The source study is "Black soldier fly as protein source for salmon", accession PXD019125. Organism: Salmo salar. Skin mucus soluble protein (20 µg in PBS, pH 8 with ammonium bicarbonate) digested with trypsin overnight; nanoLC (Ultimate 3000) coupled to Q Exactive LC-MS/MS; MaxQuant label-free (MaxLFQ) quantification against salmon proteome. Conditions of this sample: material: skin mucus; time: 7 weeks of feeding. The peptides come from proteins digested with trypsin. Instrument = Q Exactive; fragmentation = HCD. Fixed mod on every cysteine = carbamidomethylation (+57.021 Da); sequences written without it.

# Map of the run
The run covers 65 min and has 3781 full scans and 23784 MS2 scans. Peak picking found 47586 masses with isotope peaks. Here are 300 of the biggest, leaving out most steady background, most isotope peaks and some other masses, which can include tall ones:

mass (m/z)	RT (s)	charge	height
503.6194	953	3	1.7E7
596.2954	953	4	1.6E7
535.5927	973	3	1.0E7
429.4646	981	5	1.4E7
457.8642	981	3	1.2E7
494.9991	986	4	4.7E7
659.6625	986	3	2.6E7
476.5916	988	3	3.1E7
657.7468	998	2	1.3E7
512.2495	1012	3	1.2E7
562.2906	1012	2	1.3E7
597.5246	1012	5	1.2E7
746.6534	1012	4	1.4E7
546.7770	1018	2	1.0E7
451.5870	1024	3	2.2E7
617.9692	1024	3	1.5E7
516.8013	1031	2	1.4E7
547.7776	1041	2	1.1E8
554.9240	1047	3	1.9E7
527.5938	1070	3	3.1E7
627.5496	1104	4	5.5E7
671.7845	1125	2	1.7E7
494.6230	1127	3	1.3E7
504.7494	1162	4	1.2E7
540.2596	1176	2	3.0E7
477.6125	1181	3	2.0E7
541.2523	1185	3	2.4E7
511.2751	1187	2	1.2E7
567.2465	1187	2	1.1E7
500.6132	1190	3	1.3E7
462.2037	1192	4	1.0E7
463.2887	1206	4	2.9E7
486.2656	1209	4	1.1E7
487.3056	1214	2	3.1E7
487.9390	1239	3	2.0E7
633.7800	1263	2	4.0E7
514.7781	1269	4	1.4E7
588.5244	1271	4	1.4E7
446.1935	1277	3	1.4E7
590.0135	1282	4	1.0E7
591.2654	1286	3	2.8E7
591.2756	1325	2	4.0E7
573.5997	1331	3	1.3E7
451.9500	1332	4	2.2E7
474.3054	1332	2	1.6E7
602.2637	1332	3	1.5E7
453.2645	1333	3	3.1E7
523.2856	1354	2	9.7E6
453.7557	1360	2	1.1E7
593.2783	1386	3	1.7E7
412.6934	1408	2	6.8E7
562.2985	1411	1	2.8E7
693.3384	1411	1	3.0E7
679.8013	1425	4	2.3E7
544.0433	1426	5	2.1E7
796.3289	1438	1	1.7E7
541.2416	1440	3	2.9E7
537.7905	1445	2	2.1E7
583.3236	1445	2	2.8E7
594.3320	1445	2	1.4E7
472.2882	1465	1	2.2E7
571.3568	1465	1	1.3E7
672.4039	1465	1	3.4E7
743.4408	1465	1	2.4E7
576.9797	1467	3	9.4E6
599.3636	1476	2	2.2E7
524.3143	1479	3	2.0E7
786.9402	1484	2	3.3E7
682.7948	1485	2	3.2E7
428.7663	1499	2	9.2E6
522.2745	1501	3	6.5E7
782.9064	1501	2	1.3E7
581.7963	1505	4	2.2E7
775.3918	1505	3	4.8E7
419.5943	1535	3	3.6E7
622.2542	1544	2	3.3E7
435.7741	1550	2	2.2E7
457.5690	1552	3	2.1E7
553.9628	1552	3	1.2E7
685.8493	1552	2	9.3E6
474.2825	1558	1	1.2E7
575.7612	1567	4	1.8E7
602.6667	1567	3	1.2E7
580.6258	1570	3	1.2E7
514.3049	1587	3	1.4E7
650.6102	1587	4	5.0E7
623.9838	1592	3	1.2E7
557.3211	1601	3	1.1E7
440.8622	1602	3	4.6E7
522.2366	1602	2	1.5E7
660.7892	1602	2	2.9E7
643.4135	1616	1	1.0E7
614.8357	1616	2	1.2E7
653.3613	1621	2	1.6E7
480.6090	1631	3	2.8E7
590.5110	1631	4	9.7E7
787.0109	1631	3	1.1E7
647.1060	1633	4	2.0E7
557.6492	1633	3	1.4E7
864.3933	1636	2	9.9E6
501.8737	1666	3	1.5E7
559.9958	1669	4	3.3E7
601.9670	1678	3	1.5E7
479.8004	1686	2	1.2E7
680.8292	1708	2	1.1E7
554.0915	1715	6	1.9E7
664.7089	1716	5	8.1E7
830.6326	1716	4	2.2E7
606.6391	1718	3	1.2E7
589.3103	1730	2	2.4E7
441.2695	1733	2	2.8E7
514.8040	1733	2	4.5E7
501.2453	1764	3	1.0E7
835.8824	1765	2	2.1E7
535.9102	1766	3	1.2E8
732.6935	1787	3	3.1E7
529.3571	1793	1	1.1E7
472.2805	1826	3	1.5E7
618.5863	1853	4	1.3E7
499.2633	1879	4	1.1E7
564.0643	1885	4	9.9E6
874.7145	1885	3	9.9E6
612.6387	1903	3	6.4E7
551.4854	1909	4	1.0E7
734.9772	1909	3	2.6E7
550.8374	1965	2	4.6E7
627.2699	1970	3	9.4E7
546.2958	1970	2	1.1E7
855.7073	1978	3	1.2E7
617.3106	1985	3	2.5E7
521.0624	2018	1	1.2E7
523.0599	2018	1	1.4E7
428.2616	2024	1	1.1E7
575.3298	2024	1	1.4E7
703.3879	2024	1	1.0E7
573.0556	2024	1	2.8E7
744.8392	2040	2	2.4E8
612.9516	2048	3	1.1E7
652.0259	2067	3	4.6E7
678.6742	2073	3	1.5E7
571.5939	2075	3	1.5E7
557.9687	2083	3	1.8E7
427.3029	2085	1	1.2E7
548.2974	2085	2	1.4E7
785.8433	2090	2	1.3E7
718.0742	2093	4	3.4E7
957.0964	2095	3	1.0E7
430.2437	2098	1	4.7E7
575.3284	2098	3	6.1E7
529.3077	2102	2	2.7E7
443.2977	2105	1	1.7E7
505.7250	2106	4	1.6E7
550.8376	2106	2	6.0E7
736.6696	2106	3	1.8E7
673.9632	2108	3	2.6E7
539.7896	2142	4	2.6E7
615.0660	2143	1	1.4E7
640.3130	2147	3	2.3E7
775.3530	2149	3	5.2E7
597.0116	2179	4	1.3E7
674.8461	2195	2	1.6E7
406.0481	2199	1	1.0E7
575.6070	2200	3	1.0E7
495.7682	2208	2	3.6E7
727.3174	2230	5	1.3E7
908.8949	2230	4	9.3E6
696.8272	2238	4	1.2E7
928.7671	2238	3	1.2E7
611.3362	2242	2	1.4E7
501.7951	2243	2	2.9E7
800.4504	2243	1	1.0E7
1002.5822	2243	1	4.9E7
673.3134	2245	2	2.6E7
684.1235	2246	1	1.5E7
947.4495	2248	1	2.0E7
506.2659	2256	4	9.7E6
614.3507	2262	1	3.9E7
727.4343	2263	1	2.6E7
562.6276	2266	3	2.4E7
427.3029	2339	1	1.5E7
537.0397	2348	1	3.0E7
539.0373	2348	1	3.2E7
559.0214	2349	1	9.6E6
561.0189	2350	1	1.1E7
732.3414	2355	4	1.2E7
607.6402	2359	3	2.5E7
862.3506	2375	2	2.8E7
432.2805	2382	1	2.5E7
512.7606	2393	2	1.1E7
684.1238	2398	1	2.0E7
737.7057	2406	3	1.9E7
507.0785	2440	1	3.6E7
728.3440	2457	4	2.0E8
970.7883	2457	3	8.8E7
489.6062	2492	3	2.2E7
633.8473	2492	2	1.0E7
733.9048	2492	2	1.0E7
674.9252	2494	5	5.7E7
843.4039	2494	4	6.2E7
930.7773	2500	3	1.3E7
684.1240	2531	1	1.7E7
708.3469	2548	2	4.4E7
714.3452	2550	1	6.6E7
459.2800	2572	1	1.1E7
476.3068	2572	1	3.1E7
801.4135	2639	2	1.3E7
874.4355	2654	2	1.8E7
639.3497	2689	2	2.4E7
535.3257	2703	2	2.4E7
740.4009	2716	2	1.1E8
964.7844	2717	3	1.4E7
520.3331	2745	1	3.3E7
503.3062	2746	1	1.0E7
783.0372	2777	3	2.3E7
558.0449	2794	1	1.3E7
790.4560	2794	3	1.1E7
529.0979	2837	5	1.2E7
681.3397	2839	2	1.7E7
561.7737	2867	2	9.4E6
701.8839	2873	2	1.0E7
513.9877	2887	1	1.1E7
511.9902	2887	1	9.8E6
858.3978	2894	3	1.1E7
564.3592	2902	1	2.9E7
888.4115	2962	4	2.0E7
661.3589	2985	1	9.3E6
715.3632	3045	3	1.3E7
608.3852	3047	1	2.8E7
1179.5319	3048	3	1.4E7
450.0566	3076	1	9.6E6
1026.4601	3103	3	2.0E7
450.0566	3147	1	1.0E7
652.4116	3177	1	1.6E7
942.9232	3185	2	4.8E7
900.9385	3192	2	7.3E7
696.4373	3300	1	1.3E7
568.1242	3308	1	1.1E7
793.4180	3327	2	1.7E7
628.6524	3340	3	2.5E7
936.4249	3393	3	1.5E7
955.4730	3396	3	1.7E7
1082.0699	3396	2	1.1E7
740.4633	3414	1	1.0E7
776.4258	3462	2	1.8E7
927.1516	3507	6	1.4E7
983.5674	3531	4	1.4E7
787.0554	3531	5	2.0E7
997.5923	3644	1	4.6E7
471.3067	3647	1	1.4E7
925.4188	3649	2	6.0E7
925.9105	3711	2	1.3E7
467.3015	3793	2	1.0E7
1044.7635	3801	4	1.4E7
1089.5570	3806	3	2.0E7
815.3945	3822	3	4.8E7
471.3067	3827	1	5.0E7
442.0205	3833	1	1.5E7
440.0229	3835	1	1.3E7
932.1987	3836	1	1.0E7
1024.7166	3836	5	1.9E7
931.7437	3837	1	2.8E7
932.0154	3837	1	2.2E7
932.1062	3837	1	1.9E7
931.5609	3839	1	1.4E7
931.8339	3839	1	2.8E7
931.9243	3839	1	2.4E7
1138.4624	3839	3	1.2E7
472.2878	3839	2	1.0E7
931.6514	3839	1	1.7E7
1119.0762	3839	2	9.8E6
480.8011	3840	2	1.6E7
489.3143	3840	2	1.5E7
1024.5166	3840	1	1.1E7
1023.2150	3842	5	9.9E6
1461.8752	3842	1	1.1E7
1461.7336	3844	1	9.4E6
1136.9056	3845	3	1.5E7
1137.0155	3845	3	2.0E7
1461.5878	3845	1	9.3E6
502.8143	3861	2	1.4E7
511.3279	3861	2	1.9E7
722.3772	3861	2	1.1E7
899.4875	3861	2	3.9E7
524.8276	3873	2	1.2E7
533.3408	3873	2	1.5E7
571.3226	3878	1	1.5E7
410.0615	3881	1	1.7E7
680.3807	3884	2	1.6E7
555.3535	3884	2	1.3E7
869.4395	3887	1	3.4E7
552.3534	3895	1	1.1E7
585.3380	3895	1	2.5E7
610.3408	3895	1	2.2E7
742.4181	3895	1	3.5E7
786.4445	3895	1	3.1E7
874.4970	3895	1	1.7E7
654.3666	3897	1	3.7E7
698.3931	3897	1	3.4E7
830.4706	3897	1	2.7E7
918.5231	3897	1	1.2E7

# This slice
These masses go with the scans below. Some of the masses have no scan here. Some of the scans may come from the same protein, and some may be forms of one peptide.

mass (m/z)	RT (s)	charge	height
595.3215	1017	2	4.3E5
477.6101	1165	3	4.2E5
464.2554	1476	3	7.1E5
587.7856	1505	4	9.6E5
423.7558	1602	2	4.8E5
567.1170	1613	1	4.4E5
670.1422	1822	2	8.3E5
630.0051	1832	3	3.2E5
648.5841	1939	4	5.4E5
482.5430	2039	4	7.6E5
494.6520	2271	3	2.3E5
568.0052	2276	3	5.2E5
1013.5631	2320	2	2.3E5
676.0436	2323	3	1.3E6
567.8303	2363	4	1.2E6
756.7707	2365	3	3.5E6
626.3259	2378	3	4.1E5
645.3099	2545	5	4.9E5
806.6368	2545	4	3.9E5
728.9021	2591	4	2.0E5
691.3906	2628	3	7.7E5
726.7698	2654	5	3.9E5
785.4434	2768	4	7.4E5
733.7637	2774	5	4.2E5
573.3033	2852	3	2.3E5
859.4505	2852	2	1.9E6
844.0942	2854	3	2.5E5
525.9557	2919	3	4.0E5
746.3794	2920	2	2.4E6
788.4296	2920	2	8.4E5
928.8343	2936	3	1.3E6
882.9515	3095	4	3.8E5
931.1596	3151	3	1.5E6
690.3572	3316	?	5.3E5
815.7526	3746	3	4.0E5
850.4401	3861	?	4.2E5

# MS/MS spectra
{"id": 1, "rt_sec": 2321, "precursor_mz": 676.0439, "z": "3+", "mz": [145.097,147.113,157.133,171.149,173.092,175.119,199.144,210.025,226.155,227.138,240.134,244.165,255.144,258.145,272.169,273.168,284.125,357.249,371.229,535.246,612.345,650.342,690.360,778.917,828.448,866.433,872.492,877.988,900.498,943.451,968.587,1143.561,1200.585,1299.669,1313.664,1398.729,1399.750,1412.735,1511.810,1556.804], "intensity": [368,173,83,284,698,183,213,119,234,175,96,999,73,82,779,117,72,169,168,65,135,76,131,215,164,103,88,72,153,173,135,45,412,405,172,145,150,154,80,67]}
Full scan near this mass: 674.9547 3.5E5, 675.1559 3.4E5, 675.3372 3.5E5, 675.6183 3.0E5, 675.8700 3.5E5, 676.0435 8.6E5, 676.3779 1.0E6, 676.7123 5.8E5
Candidate sequences:
1. TAVVVGTVTDDVRIQDIPK [confident]
Assignments: 145.097 (a2), 147.113 (y1), 171.149 (int(VV-CO)), 173.092 (b2), 199.144 (int(VV)), 226.155 (y2-H2O), 227.138 (y2-NH3), 240.134 (int(VGT-H2O)), 244.165 (y2), 258.145 (int(VGT)), 357.249 (y3), 371.229 (b4), 650.342 (y11++), 778.917 (y14++), 828.448 (y15++), 877.988 (y16++), 968.587 (y8)

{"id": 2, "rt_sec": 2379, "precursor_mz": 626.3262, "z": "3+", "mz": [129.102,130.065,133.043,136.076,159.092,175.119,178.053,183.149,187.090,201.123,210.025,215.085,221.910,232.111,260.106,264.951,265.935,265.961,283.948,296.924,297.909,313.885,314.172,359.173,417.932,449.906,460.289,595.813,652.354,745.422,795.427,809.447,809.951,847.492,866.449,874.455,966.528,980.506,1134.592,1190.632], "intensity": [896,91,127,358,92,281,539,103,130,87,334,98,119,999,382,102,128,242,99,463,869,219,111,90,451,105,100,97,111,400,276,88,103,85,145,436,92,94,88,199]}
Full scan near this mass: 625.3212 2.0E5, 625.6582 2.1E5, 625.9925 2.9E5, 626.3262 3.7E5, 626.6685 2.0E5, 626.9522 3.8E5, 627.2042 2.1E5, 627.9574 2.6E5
Candidate sequences:
1. CVVVDLGMKEGVESVVR isolated at M+1 [confident]
Assignments: 133.043 (a1), 175.119 (y1), 232.111 (a2), 260.106 (b2), 314.172 (int(VVD)), 359.173 (b3), 460.289 (y4), 595.813 (y11++), 652.354 (y12++), 745.422 (y7), 874.455 (y8), 1190.632 (y11)

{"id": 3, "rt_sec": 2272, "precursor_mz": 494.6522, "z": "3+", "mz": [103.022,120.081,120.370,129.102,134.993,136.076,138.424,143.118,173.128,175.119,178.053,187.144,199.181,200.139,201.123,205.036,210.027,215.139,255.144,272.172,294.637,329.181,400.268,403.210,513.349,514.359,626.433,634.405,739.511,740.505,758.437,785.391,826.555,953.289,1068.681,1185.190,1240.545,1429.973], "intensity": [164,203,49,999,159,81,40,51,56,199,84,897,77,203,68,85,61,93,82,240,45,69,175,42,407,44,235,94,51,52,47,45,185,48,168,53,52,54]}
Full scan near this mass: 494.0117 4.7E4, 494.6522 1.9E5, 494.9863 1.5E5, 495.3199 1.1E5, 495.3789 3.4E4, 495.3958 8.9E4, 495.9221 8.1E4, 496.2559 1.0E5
Candidate sequences:
1. TIAKEISLLLKPR [confident]
Assignments: 173.128 (int(IS-CO)), 175.119 (y1), 187.144 (a2), 200.139 (int(AK)), 201.123 (int(IS)), 215.139 (b2), 255.144 (y2-NH3), 272.172 (y2), 329.181 (int(AKE)), 400.268 (y3), 513.349 (y4), 626.433 (y5), 634.405 (y11++), 739.511 (y6), 826.555 (y7), 1068.681 (y9)

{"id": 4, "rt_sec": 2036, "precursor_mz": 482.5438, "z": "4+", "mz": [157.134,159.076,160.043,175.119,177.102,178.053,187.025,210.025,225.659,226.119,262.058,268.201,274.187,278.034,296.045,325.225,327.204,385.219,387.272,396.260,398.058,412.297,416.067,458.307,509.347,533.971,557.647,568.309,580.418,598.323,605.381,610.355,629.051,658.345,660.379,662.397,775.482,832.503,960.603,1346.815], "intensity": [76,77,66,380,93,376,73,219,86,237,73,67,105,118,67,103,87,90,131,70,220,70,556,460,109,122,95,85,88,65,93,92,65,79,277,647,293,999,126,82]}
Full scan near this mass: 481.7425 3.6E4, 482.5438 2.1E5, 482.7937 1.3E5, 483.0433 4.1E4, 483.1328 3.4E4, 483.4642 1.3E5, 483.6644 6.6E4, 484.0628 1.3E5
Candidate sequences:
1. PKVALVTGSNKGIGFAIVR [confident]
Assignments: 159.076 (int(TG)), 175.119 (y1), 274.187 (y2), 325.225 (b3), 387.272 (y3), 396.260 (b4), 458.307 (y4), 509.347 (b5), 605.381 (y5), 660.379 (y13++), 662.397 (y6), 775.482 (y7), 832.503 (y8), 960.603 (y9)

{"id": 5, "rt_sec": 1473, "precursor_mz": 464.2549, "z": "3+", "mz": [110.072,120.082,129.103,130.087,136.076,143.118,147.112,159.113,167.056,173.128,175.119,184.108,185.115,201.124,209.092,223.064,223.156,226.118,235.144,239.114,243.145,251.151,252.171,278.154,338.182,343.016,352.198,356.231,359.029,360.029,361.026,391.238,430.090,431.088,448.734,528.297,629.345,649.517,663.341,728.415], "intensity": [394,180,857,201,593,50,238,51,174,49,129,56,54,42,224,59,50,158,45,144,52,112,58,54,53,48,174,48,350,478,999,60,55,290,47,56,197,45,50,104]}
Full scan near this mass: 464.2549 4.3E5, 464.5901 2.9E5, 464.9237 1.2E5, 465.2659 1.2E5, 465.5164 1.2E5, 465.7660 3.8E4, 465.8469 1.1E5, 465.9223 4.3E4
Candidate sequences:
1. NKISGYVTHLMK [confident]
Assignments: 110.072 (imm. H), 129.103 (y1-H2O), 130.087 (y1-NH3), 136.076 (imm. Y), 147.112 (y1), 226.118 (b2-NH3), 243.145 (b2), 278.154 (y2), 338.182 (int(VTH)), 352.198 (int(THL)), 356.231 (b3), 391.238 (y3), 528.297 (y4), 629.345 (y5), 663.341 (b6), 728.415 (y6)

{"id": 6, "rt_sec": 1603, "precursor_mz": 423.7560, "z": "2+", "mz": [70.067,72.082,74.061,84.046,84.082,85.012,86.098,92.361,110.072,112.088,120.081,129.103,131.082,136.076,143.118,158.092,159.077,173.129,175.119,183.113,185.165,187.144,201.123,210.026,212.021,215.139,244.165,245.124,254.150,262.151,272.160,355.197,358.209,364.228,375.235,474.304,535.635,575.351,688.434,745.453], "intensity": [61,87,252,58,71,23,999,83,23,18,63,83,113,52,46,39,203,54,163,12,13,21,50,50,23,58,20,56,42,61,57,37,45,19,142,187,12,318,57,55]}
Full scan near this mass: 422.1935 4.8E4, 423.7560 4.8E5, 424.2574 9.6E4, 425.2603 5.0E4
Candidate sequences:
1. TGLTVLSR [confident]
Assignments: 72.082 (imm. V), 74.061 (a1), 86.098 (imm. L/I), 112.088 (imm. R-NH3), 131.082 (a2), 158.092 (y1-NH3), 159.077 (b2), 173.129 (int(TV-CO)), 175.119 (y1), 183.113 (int(TV-H2O)), 187.144 (int(LT-CO)), 201.123 (int(TV)), 215.139 (int(LT)), 244.165 (a3), 245.124 (y2-NH3), 254.150 (b3-H2O), 262.151 (y2), 272.160 (b3), 355.197 (b4-H2O), 358.209 (y3-NH3), 364.228 (y7-H2O++), 375.235 (y3), 474.304 (y4), 575.351 (y5), 688.434 (y6), 745.453 (y7)

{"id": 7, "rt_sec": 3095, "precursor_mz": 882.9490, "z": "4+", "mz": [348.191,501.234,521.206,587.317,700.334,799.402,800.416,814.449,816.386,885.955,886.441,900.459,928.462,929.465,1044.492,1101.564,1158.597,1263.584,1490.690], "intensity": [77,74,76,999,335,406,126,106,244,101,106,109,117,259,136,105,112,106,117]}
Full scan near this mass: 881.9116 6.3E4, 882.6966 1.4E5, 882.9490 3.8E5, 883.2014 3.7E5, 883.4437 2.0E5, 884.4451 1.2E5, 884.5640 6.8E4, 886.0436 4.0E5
Candidate sequences:
1. DAGRGTAAVESLNSEGLKPLFQQLDINDPESVR isolated at M+2 [likely]
2. DAGRGTAAVESLN(+0.98)SEGLKPLFQQLDINDPESVR isolated at M+1 [unlikely]
Either deamidation, or the instrument picked a heavier isotope.
Assignments, assuming the first: 587.317 (y5), 700.334 (b8), 799.402 (b9), 800.416 (y21+++), 816.386 (y7), 885.955 (y15++), 900.459 (a10), 928.462 (b10), 929.465 (y8), 1044.492 (y9)

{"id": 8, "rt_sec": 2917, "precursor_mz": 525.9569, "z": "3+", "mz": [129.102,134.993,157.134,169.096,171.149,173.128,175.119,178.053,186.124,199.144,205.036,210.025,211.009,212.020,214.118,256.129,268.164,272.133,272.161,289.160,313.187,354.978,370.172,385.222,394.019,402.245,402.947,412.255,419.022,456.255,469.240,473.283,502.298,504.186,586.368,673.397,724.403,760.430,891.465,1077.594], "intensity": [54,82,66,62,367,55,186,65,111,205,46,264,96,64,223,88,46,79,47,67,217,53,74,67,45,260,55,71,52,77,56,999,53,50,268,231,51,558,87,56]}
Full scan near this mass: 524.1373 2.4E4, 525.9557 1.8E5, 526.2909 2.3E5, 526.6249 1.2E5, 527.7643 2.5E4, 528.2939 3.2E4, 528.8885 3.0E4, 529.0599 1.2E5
Candidate sequences:
1. VVNVSSVMSSIALNR [confident]
Assignments: 171.149 (a2), 175.119 (y1), 186.124 (int(VN-CO)), 199.144 (b2), 214.118 (int(VN)), 272.133 (y2-NH3), 272.161 (int(SIA)), 289.160 (y2), 313.187 (b3), 385.222 (y3-NH3), 402.245 (y3), 412.255 (b4), 456.255 (y4-NH3), 473.283 (y4), 586.368 (y5), 673.397 (y6), 760.430 (y7), 891.465 (y8)

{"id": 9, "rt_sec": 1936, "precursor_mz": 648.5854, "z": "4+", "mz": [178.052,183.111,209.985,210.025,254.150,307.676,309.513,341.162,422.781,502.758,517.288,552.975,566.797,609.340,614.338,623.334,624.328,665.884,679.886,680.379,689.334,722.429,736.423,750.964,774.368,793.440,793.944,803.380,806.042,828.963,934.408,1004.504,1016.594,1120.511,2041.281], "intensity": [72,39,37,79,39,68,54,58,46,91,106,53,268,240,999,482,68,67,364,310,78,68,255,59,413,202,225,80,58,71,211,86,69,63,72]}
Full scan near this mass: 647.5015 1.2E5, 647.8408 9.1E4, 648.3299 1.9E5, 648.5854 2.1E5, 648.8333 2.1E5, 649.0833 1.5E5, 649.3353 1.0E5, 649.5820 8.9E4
Candidate sequences:
1. KLGHERPADQILLNACCPGWVR isolated at M+1 [probable]
Assignments: 307.676 (y5++), 341.162 (int(PGW)), 502.758 (b9++), 517.288 (y4), 552.975 (b15+++), 566.797 (b10++), 614.338 (y5), 623.334 (b11++), 679.886 (b12++), 736.423 (b13++), 774.368 (y6), 793.440 (b14++), 793.944 (b14++ iso1), 828.963 (b15++), 934.408 (y7), 1004.504 (y17-H2O++)

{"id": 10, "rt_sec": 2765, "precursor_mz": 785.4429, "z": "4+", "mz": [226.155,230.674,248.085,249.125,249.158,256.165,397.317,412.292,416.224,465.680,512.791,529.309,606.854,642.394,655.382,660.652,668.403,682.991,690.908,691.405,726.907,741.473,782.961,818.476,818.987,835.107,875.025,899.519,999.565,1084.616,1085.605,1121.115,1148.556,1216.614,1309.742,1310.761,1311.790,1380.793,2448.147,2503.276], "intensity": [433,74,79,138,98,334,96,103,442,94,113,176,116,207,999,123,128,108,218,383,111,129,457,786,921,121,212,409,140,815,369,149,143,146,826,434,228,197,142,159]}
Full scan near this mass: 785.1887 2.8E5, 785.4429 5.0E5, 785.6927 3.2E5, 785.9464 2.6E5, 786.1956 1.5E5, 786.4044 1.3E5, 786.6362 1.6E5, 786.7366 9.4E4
Candidate sequences:
1. ILKAGGQVMTFDQLALAAPKGQGTVLLSGPR isolated at M+1 [probable]
Assignments: 226.155 (int(PK)), 249.125 (int(TF)), 256.165 (int(ALA)), 416.224 (y4), 529.309 (y5), 606.854 (y12++), 642.394 (y6), 655.382 (y13++), 668.403 (b7), 690.908 (y14++), 691.405 (y14++ iso1), 741.473 (y7), 782.961 (y16++), 818.476 (y17++), 875.025 (y18++), 899.519 (y9), 999.565 (b10), 1084.616 (y11), 1309.742 (y13), 1380.793 (y14)

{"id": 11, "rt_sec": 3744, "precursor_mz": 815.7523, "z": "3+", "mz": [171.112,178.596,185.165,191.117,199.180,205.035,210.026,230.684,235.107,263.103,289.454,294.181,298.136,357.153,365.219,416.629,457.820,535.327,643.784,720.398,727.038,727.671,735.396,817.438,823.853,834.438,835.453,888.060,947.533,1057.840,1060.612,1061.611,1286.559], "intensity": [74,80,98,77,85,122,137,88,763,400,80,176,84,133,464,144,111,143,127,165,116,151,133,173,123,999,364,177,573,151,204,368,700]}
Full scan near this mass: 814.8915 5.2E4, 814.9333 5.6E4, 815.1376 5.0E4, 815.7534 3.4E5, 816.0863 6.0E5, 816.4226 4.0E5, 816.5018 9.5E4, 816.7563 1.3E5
Candidate sequences:
1. DFFNEKYGGLDVLINNAGIAFK [probable]
Assignments: 171.112 (int(GL)), 235.107 (a2), 263.103 (b2), 294.181 (y2), 357.153 (int(NNAG)), 365.219 (y3), 535.327 (y5), 643.784 (b11++), 720.398 (y7), 834.438 (y8), 947.533 (y9), 1060.612 (y10), 1286.559 (b11)

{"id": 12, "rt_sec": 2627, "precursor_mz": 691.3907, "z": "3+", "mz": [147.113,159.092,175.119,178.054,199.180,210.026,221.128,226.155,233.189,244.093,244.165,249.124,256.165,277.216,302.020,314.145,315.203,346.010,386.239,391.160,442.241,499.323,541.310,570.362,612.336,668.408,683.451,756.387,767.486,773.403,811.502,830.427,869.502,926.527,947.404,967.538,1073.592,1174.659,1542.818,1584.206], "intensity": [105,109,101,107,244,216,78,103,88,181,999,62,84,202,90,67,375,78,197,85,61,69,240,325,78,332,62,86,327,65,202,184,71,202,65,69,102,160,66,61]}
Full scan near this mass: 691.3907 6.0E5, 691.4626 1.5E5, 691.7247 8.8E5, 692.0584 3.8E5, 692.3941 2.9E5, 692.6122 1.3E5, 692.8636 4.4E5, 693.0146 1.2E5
Candidate sequences:
1. ILKAGGQVMTFDQLALAAPK [confident]
Assignments: 147.113 (y1), 199.180 (a2), 221.128 (int(TF-CO)), 226.155 (y2-H2O), 244.093 (int(DQ)), 244.165 (y2), 249.124 (int(TF)), 256.165 (int(ALA)), 314.145 (int(AGGQ)), 315.203 (y3), 386.239 (y4), 391.160 (int(FDQ)), 499.323 (y5), 570.362 (y6), 668.408 (b7), 683.451 (y7), 811.502 (y8), 926.527 (y9), 1073.592 (y10)

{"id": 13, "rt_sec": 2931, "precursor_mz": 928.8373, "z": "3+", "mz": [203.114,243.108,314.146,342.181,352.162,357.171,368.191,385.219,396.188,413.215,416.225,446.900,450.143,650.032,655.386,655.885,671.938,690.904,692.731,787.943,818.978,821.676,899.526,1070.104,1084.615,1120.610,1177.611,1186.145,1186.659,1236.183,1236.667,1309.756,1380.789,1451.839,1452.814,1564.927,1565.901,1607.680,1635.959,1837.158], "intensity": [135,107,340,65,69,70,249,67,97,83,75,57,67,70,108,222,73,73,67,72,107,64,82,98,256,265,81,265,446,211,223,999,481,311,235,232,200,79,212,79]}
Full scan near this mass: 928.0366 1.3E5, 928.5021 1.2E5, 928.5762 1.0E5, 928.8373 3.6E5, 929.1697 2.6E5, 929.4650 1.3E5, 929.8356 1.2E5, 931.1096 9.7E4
Candidate sequences:
1. AGGQVMTFDQLALAAPKGQGTVLLSGPR isolated at M+1 [probable]
Assignments: 243.108 (int(GGQ)), 314.146 (b4), 342.181 (int(GGQV)), 385.219 (a5), 396.188 (b5-NH3), 413.215 (b5), 416.225 (y4), 655.386 (y13++), 655.885 (y13++ iso1), 690.904 (y14++), 899.526 (y9), 1070.104 (y21++), 1084.615 (y11), 1186.145 (y23++), 1309.756 (y13), 1380.789 (y14), 1451.839 (y15), 1564.927 (y16), 1635.959 (y17)

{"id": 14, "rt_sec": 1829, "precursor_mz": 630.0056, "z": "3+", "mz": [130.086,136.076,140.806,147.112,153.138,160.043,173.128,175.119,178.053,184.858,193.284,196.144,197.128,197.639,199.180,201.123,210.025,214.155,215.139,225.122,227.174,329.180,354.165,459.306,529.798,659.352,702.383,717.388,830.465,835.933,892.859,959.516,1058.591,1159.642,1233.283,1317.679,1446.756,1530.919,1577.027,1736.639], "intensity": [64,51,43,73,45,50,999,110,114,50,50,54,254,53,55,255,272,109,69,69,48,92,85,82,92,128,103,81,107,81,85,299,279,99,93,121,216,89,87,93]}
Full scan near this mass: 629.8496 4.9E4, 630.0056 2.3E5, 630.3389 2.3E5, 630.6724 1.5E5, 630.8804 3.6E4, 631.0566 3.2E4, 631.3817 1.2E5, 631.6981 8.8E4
Candidate sequences:
1. TVQIEASTVEIEERGVK [confident]
Assignments: 130.086 (y1-NH3), 147.112 (y1), 173.128 (a2), 201.123 (b2), 329.180 (b3), 459.306 (y4), 529.798 (y9++), 659.352 (y12++), 717.388 (y6), 830.465 (y7), 835.933 (y15-NH3++), 959.516 (y8), 1058.591 (y9), 1159.642 (y10), 1317.679 (y12), 1446.756 (y13)

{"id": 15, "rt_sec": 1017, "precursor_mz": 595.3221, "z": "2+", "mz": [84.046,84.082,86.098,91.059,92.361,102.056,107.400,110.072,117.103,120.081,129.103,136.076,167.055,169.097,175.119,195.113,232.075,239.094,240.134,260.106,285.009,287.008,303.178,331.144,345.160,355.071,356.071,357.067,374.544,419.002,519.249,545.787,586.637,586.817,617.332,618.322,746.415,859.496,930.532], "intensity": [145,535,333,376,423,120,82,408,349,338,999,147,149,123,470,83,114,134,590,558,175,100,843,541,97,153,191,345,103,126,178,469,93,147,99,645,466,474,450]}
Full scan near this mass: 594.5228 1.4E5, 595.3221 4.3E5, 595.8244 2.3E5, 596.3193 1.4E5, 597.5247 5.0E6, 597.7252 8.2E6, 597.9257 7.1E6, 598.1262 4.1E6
Candidate sequences:
1. VCALKVTDGAR [confident]
Assignments: 84.082 (imm. K-NH3), 86.098 (imm. L/I), 175.119 (y1), 232.075 (int(CA)), 260.106 (b2), 303.178 (y3), 331.144 (b3), 345.160 (int(CAL)), 519.249 (y5), 545.787 (y10++), 618.322 (y6), 746.415 (y7), 859.496 (y8), 930.532 (y9)

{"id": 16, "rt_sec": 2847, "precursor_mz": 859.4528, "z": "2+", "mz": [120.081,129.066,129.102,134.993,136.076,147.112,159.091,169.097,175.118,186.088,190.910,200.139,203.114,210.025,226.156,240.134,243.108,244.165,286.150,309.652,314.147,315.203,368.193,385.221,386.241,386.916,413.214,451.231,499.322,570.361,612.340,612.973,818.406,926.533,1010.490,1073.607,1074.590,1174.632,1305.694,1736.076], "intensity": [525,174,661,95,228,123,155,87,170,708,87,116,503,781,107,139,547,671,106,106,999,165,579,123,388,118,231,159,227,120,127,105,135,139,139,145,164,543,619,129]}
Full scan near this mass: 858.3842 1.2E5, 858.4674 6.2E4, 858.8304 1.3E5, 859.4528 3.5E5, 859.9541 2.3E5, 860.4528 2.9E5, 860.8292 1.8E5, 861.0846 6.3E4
Against scan 12, the neutral mass is about 354.26 Da lighter. The peaks in common include scan 12's y1, y2, y3, y4, y5, y6, y9 and y10. Shifted by that mass: that scan's b7 to 314.147 (b4 here).
Candidate sequences:
1. AGGQVMTFDQLALAAPK [confident]
Assignments: 120.081 (imm. F), 129.066 (b2), 129.102 (y1-H2O), 147.112 (y1), 169.097 (int(AP)), 186.088 (b3), 226.156 (y2-H2O), 240.134 (int(AAP)), 243.108 (int(GGQ)), 244.165 (y2), 286.150 (a4), 314.147 (b4), 315.203 (y3), 385.221 (a5), 386.241 (y4), 413.214 (b5), 499.322 (y5), 570.361 (y6), 926.533 (y9), 1073.607 (y10), 1174.632 (y11), 1305.694 (y12)

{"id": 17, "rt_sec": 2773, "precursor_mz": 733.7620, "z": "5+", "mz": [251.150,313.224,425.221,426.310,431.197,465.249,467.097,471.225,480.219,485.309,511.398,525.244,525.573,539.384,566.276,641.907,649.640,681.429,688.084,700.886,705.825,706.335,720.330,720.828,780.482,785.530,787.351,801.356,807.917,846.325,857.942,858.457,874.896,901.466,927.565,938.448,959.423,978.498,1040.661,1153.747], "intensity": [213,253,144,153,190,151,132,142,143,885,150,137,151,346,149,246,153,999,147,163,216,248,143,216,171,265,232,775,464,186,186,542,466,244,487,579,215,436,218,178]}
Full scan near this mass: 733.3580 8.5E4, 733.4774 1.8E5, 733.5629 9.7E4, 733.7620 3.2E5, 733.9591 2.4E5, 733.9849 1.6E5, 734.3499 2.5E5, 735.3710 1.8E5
Candidate sequences:
1. HIVDNRVHCCFYFISPFGHGLKPLDVEFMK isolated at M+2 [probable]
Assignments: 251.150 (b2), 425.221 (y3), 431.197 (b10+++), 465.249 (b4), 480.219 (b11+++), 566.276 (b9++), 801.356 (b12++), 874.896 (b13++), 901.466 (y16++), 978.498 (y8)

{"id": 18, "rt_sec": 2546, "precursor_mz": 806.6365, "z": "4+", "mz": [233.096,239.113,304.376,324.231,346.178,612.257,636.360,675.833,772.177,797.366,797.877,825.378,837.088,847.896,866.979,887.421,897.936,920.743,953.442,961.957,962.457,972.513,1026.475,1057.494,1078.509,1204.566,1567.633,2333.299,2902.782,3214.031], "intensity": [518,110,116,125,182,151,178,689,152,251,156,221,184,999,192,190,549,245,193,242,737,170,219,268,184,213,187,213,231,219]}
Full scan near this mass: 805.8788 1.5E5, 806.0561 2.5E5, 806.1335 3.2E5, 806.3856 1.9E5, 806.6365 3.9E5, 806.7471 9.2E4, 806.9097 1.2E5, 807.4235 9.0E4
Candidate sequences:
1. TMLVTHMQDLQEVTQDLHYENFRSER isolated at M+3 [likely]
2. TMLVTHMQDLQ(+0.98)EVTQDLHYENFRSER isolated at M+2 [unlikely]
Either deamidation, or the instrument picked a heavier isotope.
Assignments, assuming the first: 233.096 (b2), 239.113 (int(TH)), 346.178 (b3), 675.833 (y10++), 797.366 (y12++), 847.896 (y13++), 953.442 (y15-NH3++), 961.957 (y15++), 962.457 (y15++ iso1), 1057.494 (b9)

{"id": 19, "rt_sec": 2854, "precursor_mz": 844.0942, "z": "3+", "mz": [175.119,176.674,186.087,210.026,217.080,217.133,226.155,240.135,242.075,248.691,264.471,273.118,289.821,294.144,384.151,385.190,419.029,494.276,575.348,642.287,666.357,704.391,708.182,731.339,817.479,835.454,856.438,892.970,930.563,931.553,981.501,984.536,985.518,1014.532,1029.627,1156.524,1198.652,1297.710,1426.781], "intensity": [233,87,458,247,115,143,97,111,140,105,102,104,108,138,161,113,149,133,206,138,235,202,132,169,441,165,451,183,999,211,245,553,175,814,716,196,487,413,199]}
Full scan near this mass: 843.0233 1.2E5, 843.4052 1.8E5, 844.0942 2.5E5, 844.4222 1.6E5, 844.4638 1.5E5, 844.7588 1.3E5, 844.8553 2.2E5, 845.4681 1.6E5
Candidate sequences:
1. NADTTPFGTQAEVTLKTNFFATR [probable]
Assignments: 175.119 (y1), 186.087 (b2), 273.118 (a3), 384.151 (b4-H2O), 494.276 (y4), 856.438 (y7), 984.536 (y8), 1014.532 (y18++), 1198.652 (y10), 1297.710 (y11), 1426.781 (y12)

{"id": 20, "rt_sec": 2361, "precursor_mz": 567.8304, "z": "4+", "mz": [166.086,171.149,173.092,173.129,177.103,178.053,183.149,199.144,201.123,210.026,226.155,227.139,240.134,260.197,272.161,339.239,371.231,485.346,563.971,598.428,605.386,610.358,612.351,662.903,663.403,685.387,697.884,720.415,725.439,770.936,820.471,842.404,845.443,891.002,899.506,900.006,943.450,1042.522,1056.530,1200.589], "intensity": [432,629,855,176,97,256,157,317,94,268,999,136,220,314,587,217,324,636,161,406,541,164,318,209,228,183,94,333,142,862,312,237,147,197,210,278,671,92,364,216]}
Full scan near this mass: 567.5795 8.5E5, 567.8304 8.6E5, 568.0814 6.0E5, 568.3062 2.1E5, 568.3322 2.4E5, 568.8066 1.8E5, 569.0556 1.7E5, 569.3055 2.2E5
Candidate sequences:
1. TAVVVGTVTDDVRIQDIPKLK isolated at M+1 [confident]
Assignments: 171.149 (int(VV-CO)), 173.092 (b2), 173.129 (int(TV-CO)), 199.144 (int(VV)), 201.123 (int(TV)), 226.155 (int(PK)), 260.197 (y2), 272.161 (b3), 339.239 (int(IPK)), 371.231 (b4), 485.346 (y4), 598.428 (y5), 605.386 (y10++), 610.358 (b7-H2O), 662.903 (y11++), 663.403 (y11++ iso1), 720.415 (y12++), 770.936 (y13++), 820.471 (y14++), 891.002 (y16-NH3++), 899.506 (y16++), 900.006 (y16++ iso1)

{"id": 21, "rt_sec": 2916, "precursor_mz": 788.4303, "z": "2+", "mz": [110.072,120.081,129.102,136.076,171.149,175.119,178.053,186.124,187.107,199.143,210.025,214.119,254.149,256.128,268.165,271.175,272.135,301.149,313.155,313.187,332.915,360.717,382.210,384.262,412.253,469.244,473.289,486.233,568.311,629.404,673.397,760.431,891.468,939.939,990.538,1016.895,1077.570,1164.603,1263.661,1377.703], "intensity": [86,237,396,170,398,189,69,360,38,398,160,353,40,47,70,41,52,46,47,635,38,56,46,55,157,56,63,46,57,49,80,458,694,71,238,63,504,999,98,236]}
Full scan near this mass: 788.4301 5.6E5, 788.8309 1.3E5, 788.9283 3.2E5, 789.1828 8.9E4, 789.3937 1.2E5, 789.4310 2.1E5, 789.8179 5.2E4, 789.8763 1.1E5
Same neutral mass as scan 8, in a different charge state and at about the same time. Shared peaks include scan 8's b2, b3, b4, y1, y6, y7 and y8.
Candidate sequences:
1. VVNVSSVMSSIALNR [confident]
Assignments: 171.149 (a2), 175.119 (y1), 186.124 (int(VN-CO)), 187.107 (int(VS)), 199.143 (b2), 214.119 (int(VN)), 272.135 (y2-NH3), 301.149 (int(NVS)), 313.187 (b3), 384.262 (a4), 412.253 (b4), 568.311 (b6-H2O), 673.397 (y6), 760.431 (y7), 891.468 (y8), 990.538 (y9), 1077.570 (y10), 1164.603 (y11), 1263.661 (y12), 1377.703 (y13)

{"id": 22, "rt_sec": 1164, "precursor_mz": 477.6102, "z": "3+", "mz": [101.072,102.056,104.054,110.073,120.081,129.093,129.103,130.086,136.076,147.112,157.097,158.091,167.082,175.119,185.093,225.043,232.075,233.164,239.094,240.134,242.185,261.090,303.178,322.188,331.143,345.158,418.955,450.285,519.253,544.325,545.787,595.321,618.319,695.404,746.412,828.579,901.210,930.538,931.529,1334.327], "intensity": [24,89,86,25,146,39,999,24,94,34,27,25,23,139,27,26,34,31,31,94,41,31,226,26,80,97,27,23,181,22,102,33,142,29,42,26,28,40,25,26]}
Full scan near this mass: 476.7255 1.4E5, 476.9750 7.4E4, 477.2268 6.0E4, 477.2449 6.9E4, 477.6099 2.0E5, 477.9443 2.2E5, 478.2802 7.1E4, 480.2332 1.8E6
Against scan 15, this peptide measures about 241.18 Da heavier. Shared peaks include that scan's y1, y3, y5, y6, y7, y9 and y10++.
Candidate sequences:
1. LKVCALKVTDGAR [confident]
Assignments: 158.091 (y1-NH3), 175.119 (y1), 242.185 (b2), 303.178 (y3), 331.143 (int(VCA)), 345.158 (int(CAL)), 519.253 (y5), 545.787 (y10++), 595.321 (y11++), 618.319 (y6), 746.412 (y7), 930.538 (y9)

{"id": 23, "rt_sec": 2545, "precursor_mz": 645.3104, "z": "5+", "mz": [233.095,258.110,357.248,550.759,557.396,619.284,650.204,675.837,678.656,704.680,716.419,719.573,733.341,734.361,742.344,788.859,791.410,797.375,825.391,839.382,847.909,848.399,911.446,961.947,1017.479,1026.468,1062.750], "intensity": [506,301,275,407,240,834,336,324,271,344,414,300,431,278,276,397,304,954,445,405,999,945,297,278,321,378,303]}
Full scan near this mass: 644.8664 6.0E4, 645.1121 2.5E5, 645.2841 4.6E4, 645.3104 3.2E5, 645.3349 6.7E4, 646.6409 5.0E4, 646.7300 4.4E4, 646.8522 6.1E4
Candidate sequences:
1. TMLVTHMQDLQEVTQDLHYENFRSER isolated at M+2 [probable]
Assignments: 233.095 (b2), 258.110 (int(QE)), 550.759 (y8++), 619.284 (y9++), 675.837 (y10++), 733.341 (y11++), 788.859 (y12-NH3++), 797.375 (y12++), 839.382 (y13-NH3++), 847.909 (y13++), 961.947 (y15++), 1017.479 (y16-NH3++)

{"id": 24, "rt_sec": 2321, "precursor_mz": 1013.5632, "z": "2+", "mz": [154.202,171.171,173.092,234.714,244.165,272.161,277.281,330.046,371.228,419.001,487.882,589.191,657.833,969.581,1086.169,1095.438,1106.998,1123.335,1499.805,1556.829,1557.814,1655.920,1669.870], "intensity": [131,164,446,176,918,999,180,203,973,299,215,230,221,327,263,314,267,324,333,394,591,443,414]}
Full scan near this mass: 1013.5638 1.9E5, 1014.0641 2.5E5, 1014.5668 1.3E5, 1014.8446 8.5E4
The same neutral mass as scan 1, in a different charge state and at about the same time. The peaks in common include scan 1's b2, b4 and y2.
Candidate sequences:
1. TAVVVGTVTDDVRIQDIPK [probable]
Assignments: 173.092 (b2), 244.165 (y2), 272.161 (b3), 371.228 (b4), 1499.805 (y13), 1556.829 (y14), 1669.870 (b16)

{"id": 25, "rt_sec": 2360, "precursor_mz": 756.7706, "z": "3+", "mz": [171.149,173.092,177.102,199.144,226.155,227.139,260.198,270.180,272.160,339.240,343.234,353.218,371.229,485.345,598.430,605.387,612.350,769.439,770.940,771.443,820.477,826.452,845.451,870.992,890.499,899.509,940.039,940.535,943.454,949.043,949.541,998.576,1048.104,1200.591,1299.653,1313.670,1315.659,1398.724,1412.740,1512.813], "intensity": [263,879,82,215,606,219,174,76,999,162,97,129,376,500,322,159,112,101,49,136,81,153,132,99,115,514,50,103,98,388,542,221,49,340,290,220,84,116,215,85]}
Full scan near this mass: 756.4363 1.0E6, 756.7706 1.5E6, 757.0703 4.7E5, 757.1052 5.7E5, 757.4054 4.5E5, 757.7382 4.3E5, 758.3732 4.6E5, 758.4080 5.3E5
Candidate sequences:
1. TAVVVGTVTDDVRIQDIPKLK isolated at M+1 [confident]
Assignments: 171.149 (int(VV-CO)), 173.092 (b2), 199.144 (int(VV)), 226.155 (int(PK)), 260.198 (y2), 270.180 (int(AVV)), 272.160 (b3), 339.240 (int(IPK)), 343.234 (a4), 353.218 (b4-H2O), 371.229 (b4), 485.345 (y4), 598.430 (y5), 605.387 (y10++), 770.940 (y13++), 771.443 (y13++ iso1), 820.477 (y14++), 870.992 (y15++), 890.499 (y16-H2O++), 899.509 (y16++), 940.039 (y17-H2O++), 940.535 (y17-NH3++), 949.043 (y17++), 949.541 (y17++ iso1), 998.576 (y18++), 1048.104 (y19++)

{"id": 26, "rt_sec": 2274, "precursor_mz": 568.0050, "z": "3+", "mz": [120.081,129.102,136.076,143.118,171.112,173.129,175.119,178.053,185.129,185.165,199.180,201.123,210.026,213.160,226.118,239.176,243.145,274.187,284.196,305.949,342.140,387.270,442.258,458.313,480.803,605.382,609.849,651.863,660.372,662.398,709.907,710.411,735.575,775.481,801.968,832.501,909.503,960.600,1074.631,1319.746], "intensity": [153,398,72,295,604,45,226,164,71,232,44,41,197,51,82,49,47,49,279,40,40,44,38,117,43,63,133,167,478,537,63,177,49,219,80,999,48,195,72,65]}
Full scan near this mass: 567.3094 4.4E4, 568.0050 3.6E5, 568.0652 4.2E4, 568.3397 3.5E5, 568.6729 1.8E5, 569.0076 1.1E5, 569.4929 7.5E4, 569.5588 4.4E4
Compared with scan 4, the neutral mass is about 225.15 Da lighter. The peaks in common include that scan's y3, y4, y5, y6, y7, y8, y9 and y13++. Moved by the same mass: scan 4's b4 to 171.112 (b2 here), b5 to 284.196 (b3 here).
Candidate sequences:
1. VALVTGSNKGIGFAIVR [confident]
Assignments: 120.081 (imm. F), 143.118 (a2), 171.112 (b2), 173.129 (int(VT-CO)), 175.119 (y1), 185.129 (int(AL)), 185.165 (int(LV-CO)), 201.123 (int(VT)), 213.160 (int(LV)), 243.145 (int(NK)), 274.187 (y2), 284.196 (b3), 387.270 (y3), 458.313 (y4), 480.803 (y9++), 605.382 (y5), 609.849 (y12++), 651.863 (y13-NH3++), 660.372 (y13++), 662.398 (y6), 709.907 (y14++), 775.481 (y7), 801.968 (y16++), 832.501 (y8), 909.503 (b10-H2O), 960.600 (y9), 1074.631 (y10), 1319.746 (y13)

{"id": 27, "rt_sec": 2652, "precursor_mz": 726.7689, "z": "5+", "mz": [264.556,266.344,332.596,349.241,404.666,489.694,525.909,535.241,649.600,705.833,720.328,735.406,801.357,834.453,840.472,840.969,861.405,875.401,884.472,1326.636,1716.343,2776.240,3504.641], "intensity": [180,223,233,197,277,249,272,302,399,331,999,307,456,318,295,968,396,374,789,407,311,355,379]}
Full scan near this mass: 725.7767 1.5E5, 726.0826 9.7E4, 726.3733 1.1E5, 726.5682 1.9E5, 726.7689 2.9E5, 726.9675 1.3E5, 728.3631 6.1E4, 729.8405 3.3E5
Candidate sequences:
1. HIVDNRVHCCFYFISPLGHGLKPLDVQFMK isolated at M+2 [possible]
2. HIVDNRVHCCFYFISPLGHGLKPLDVQ(+0.98)FMK isolated at M+1 [unlikely]
Either deamidation, or the instrument picked a heavier isotope.
Assignments, assuming the first: 735.406 (y13++), 801.357 (b12++), 834.453 (b7), 840.472 (y15++), 840.969 (y15++ iso1)

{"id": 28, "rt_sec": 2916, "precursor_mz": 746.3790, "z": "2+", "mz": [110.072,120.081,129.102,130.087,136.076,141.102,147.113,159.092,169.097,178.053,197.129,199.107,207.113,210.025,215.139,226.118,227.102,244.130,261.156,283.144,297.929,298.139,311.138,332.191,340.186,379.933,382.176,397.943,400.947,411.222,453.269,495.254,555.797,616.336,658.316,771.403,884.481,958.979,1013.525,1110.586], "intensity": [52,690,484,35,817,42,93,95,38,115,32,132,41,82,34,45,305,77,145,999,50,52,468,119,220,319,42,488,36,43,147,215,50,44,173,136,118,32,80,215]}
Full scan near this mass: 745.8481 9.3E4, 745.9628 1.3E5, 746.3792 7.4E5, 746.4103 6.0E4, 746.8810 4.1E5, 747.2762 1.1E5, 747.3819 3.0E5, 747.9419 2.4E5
Candidate sequences: no reliable match

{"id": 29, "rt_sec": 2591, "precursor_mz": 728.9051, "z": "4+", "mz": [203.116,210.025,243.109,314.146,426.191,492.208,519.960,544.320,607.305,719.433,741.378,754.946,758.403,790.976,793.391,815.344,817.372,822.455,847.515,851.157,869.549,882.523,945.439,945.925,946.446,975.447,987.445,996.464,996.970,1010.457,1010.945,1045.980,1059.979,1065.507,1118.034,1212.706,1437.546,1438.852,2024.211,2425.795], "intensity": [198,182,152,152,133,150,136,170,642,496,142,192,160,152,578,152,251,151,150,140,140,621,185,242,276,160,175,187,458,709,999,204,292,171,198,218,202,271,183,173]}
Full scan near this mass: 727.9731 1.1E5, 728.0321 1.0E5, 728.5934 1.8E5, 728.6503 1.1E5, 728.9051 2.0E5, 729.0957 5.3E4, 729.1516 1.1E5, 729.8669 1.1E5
Candidate sequences:
1. AGGQVMTFDQLALAAPKGQGTVLLSGPRK isolated at M+1 [probable]
Assignments: 314.146 (b4), 544.320 (y5), 719.433 (y14++), 754.946 (y15++), 869.549 (y8), 882.523 (y18++), 1212.706 (y12)

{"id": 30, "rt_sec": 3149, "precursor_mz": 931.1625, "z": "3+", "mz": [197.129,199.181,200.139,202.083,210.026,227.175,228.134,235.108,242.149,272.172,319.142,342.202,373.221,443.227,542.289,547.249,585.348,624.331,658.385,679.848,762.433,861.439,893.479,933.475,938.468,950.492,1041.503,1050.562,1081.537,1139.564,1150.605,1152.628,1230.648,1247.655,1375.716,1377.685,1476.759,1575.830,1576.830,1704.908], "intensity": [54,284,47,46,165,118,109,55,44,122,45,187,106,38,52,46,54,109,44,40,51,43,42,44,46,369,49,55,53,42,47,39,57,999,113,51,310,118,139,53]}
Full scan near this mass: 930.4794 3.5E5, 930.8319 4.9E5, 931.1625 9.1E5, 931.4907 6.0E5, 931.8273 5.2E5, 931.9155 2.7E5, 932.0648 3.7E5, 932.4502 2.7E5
Candidate sequences:
1. LLDFGNLSNLQVTQPTVGMNFKTPR isolated at M+1 [probable]
Assignments: 199.181 (a2), 200.139 (int(NL-CO)), 202.083 (int(SN)), 227.175 (b2), 228.134 (int(NL)), 242.149 (int(LQ)), 272.172 (y2), 319.142 (int(FGN)), 342.202 (b3), 373.221 (y3), 443.227 (int(SNLQ)), 624.331 (y11++), 679.848 (y12-NH3++), 762.433 (y6), 950.492 (y8), 1150.605 (y10), 1247.655 (y11), 1375.716 (y12), 1476.759 (y13), 1575.830 (y14), 1576.830 (y14 iso1)

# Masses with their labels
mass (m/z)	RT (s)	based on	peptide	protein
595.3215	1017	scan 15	VCALKVTDGAR	60S ribosomal protein L18 isoform X2 (A0ABM3D9F4)
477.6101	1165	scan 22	LKVCALKVTDGAR	60S ribosomal protein L18 isoform X2 (A0ABM3D9F4)
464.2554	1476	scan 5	NKISGYVTHLMK	a variant or close relative of RS17
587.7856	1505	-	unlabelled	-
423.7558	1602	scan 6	TGLTVLSR	DHCA
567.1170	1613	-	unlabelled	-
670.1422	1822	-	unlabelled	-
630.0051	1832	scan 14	TVQIEASTVEIEERGVK	Septin-2 (A0A1S3PFV5)
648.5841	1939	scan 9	KLGHERPADQILLNACCPGWVR isolated at M+1	DHCA
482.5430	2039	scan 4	PKVALVTGSNKGIGFAIVR	DHCA
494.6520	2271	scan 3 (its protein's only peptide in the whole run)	TIAKEISLLLKPR	SPRE (rests on one peptide)
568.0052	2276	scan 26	VALVTGSNKGIGFAIVR	DHCA
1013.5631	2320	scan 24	TAVVVGTVTDDVRIQDIPK	60S ribosomal protein L18 isoform X2 (A0ABM3D9F4)
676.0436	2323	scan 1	TAVVVGTVTDDVRIQDIPK	60S ribosomal protein L18 isoform X2 (A0ABM3D9F4)
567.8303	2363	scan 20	TAVVVGTVTDDVRIQDIPKLK isolated at M+1	60S ribosomal protein L18 isoform X2 (A0ABM3D9F4)
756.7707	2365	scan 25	TAVVVGTVTDDVRIQDIPKLK isolated at M+1	60S ribosomal protein L18 isoform X2 (A0ABM3D9F4)
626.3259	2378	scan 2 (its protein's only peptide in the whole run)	CVVVDLGMKEGVESVVR isolated at M+1	SPRE (rests on one peptide)
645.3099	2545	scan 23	TMLVTHMQDLQEVTQDLHYENFRSER isolated at M+2	Septin-2 (A0A1S3PFV5)
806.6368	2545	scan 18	TMLVTHMQDLQEVTQDLHYENFRSER isolated at M+3 (uncertain)	Septin-2 (A0A1S3PFV5)
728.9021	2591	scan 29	AGGQVMTFDQLALAAPKGQGTVLLSGPRK isolated at M+1	60S ribosomal protein L18 isoform X2 (A0ABM3D9F4)
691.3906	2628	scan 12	ILKAGGQVMTFDQLALAAPK	60S ribosomal protein L18 isoform X2 (A0ABM3D9F4)
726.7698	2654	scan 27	HIVDNRVHCCFYFISPLGHGLKPLDVQFMK isolated at M+2 (uncertain)	a variant or close relative of Septin-2 (A0A1S3PFV5), if the peptide is right
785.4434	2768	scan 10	ILKAGGQVMTFDQLALAAPKGQGTVLLSGPR isolated at M+1	60S ribosomal protein L18 isoform X2 (A0ABM3D9F4)
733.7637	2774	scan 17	HIVDNRVHCCFYFISPFGHGLKPLDVEFMK isolated at M+2	Septin-2 (A0A1S3PFV5)
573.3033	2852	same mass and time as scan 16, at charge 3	AGGQVMTFDQLALAAPK	60S ribosomal protein L18 isoform X2 (A0ABM3D9F4)
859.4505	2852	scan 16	AGGQVMTFDQLALAAPK	60S ribosomal protein L18 isoform X2 (A0ABM3D9F4)
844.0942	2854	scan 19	NADTTPFGTQAEVTLKTNFFATR	DHCA
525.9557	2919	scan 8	VVNVSSVMSSIALNR	DHCA
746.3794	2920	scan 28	unlabelled	-
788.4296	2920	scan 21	VVNVSSVMSSIALNR	DHCA
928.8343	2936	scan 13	AGGQVMTFDQLALAAPKGQGTVLLSGPR isolated at M+1	60S ribosomal protein L18 isoform X2 (A0ABM3D9F4)
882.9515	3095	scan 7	DAGRGTAAVESLNSEGLKPLFQQLDINDPESVR isolated at M+2 (uncertain)	DHCA
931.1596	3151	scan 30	LLDFGNLSNLQVTQPTVGMNFKTPR isolated at M+1	a variant or close relative of RS17
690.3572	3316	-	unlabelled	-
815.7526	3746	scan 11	DFFNEKYGGLDVLINNAGIAFK	DHCA
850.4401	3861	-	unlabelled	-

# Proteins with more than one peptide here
- Scans 1, 10, 12, 13, 15, 16, 20, 22, 24, 25 and 29: 9 peptides of 60S ribosomal protein L18 isoform X2 (LOC106577306, A0ABM3D9F4). These scans cover residues 105-136 and 139-170 of its 214 residues.
- Scans 2 and 3: 2 peptides of Sepiapterin reductase (SPRE, B5X3E6). These scans cover residues 34-46 and 80-96 of its 275 residues.
- Scans 4, 6, 7, 8, 9, 11, 19, 21 and 26: 8 peptides of carbonyl reductase (NADPH) (DHCA, B5XGN3). These scans cover residues 2-20, 36-68, 72-116, 132-146, 196-203 and 208-229 of its 274 residues.
- Scans 5 and 30: 2 peptides of Small ribosomal subunit protein eS17 (RS17, C0H747) or of its close relatives.
- Scans 14, 17, 18 and 23: 3 peptides of Septin-2 (LOC106585049, A0A1S3PFV5). These scans cover residues 77-93, 139-168 and 277-302 of its 348 residues. Scan 27 may belong here too.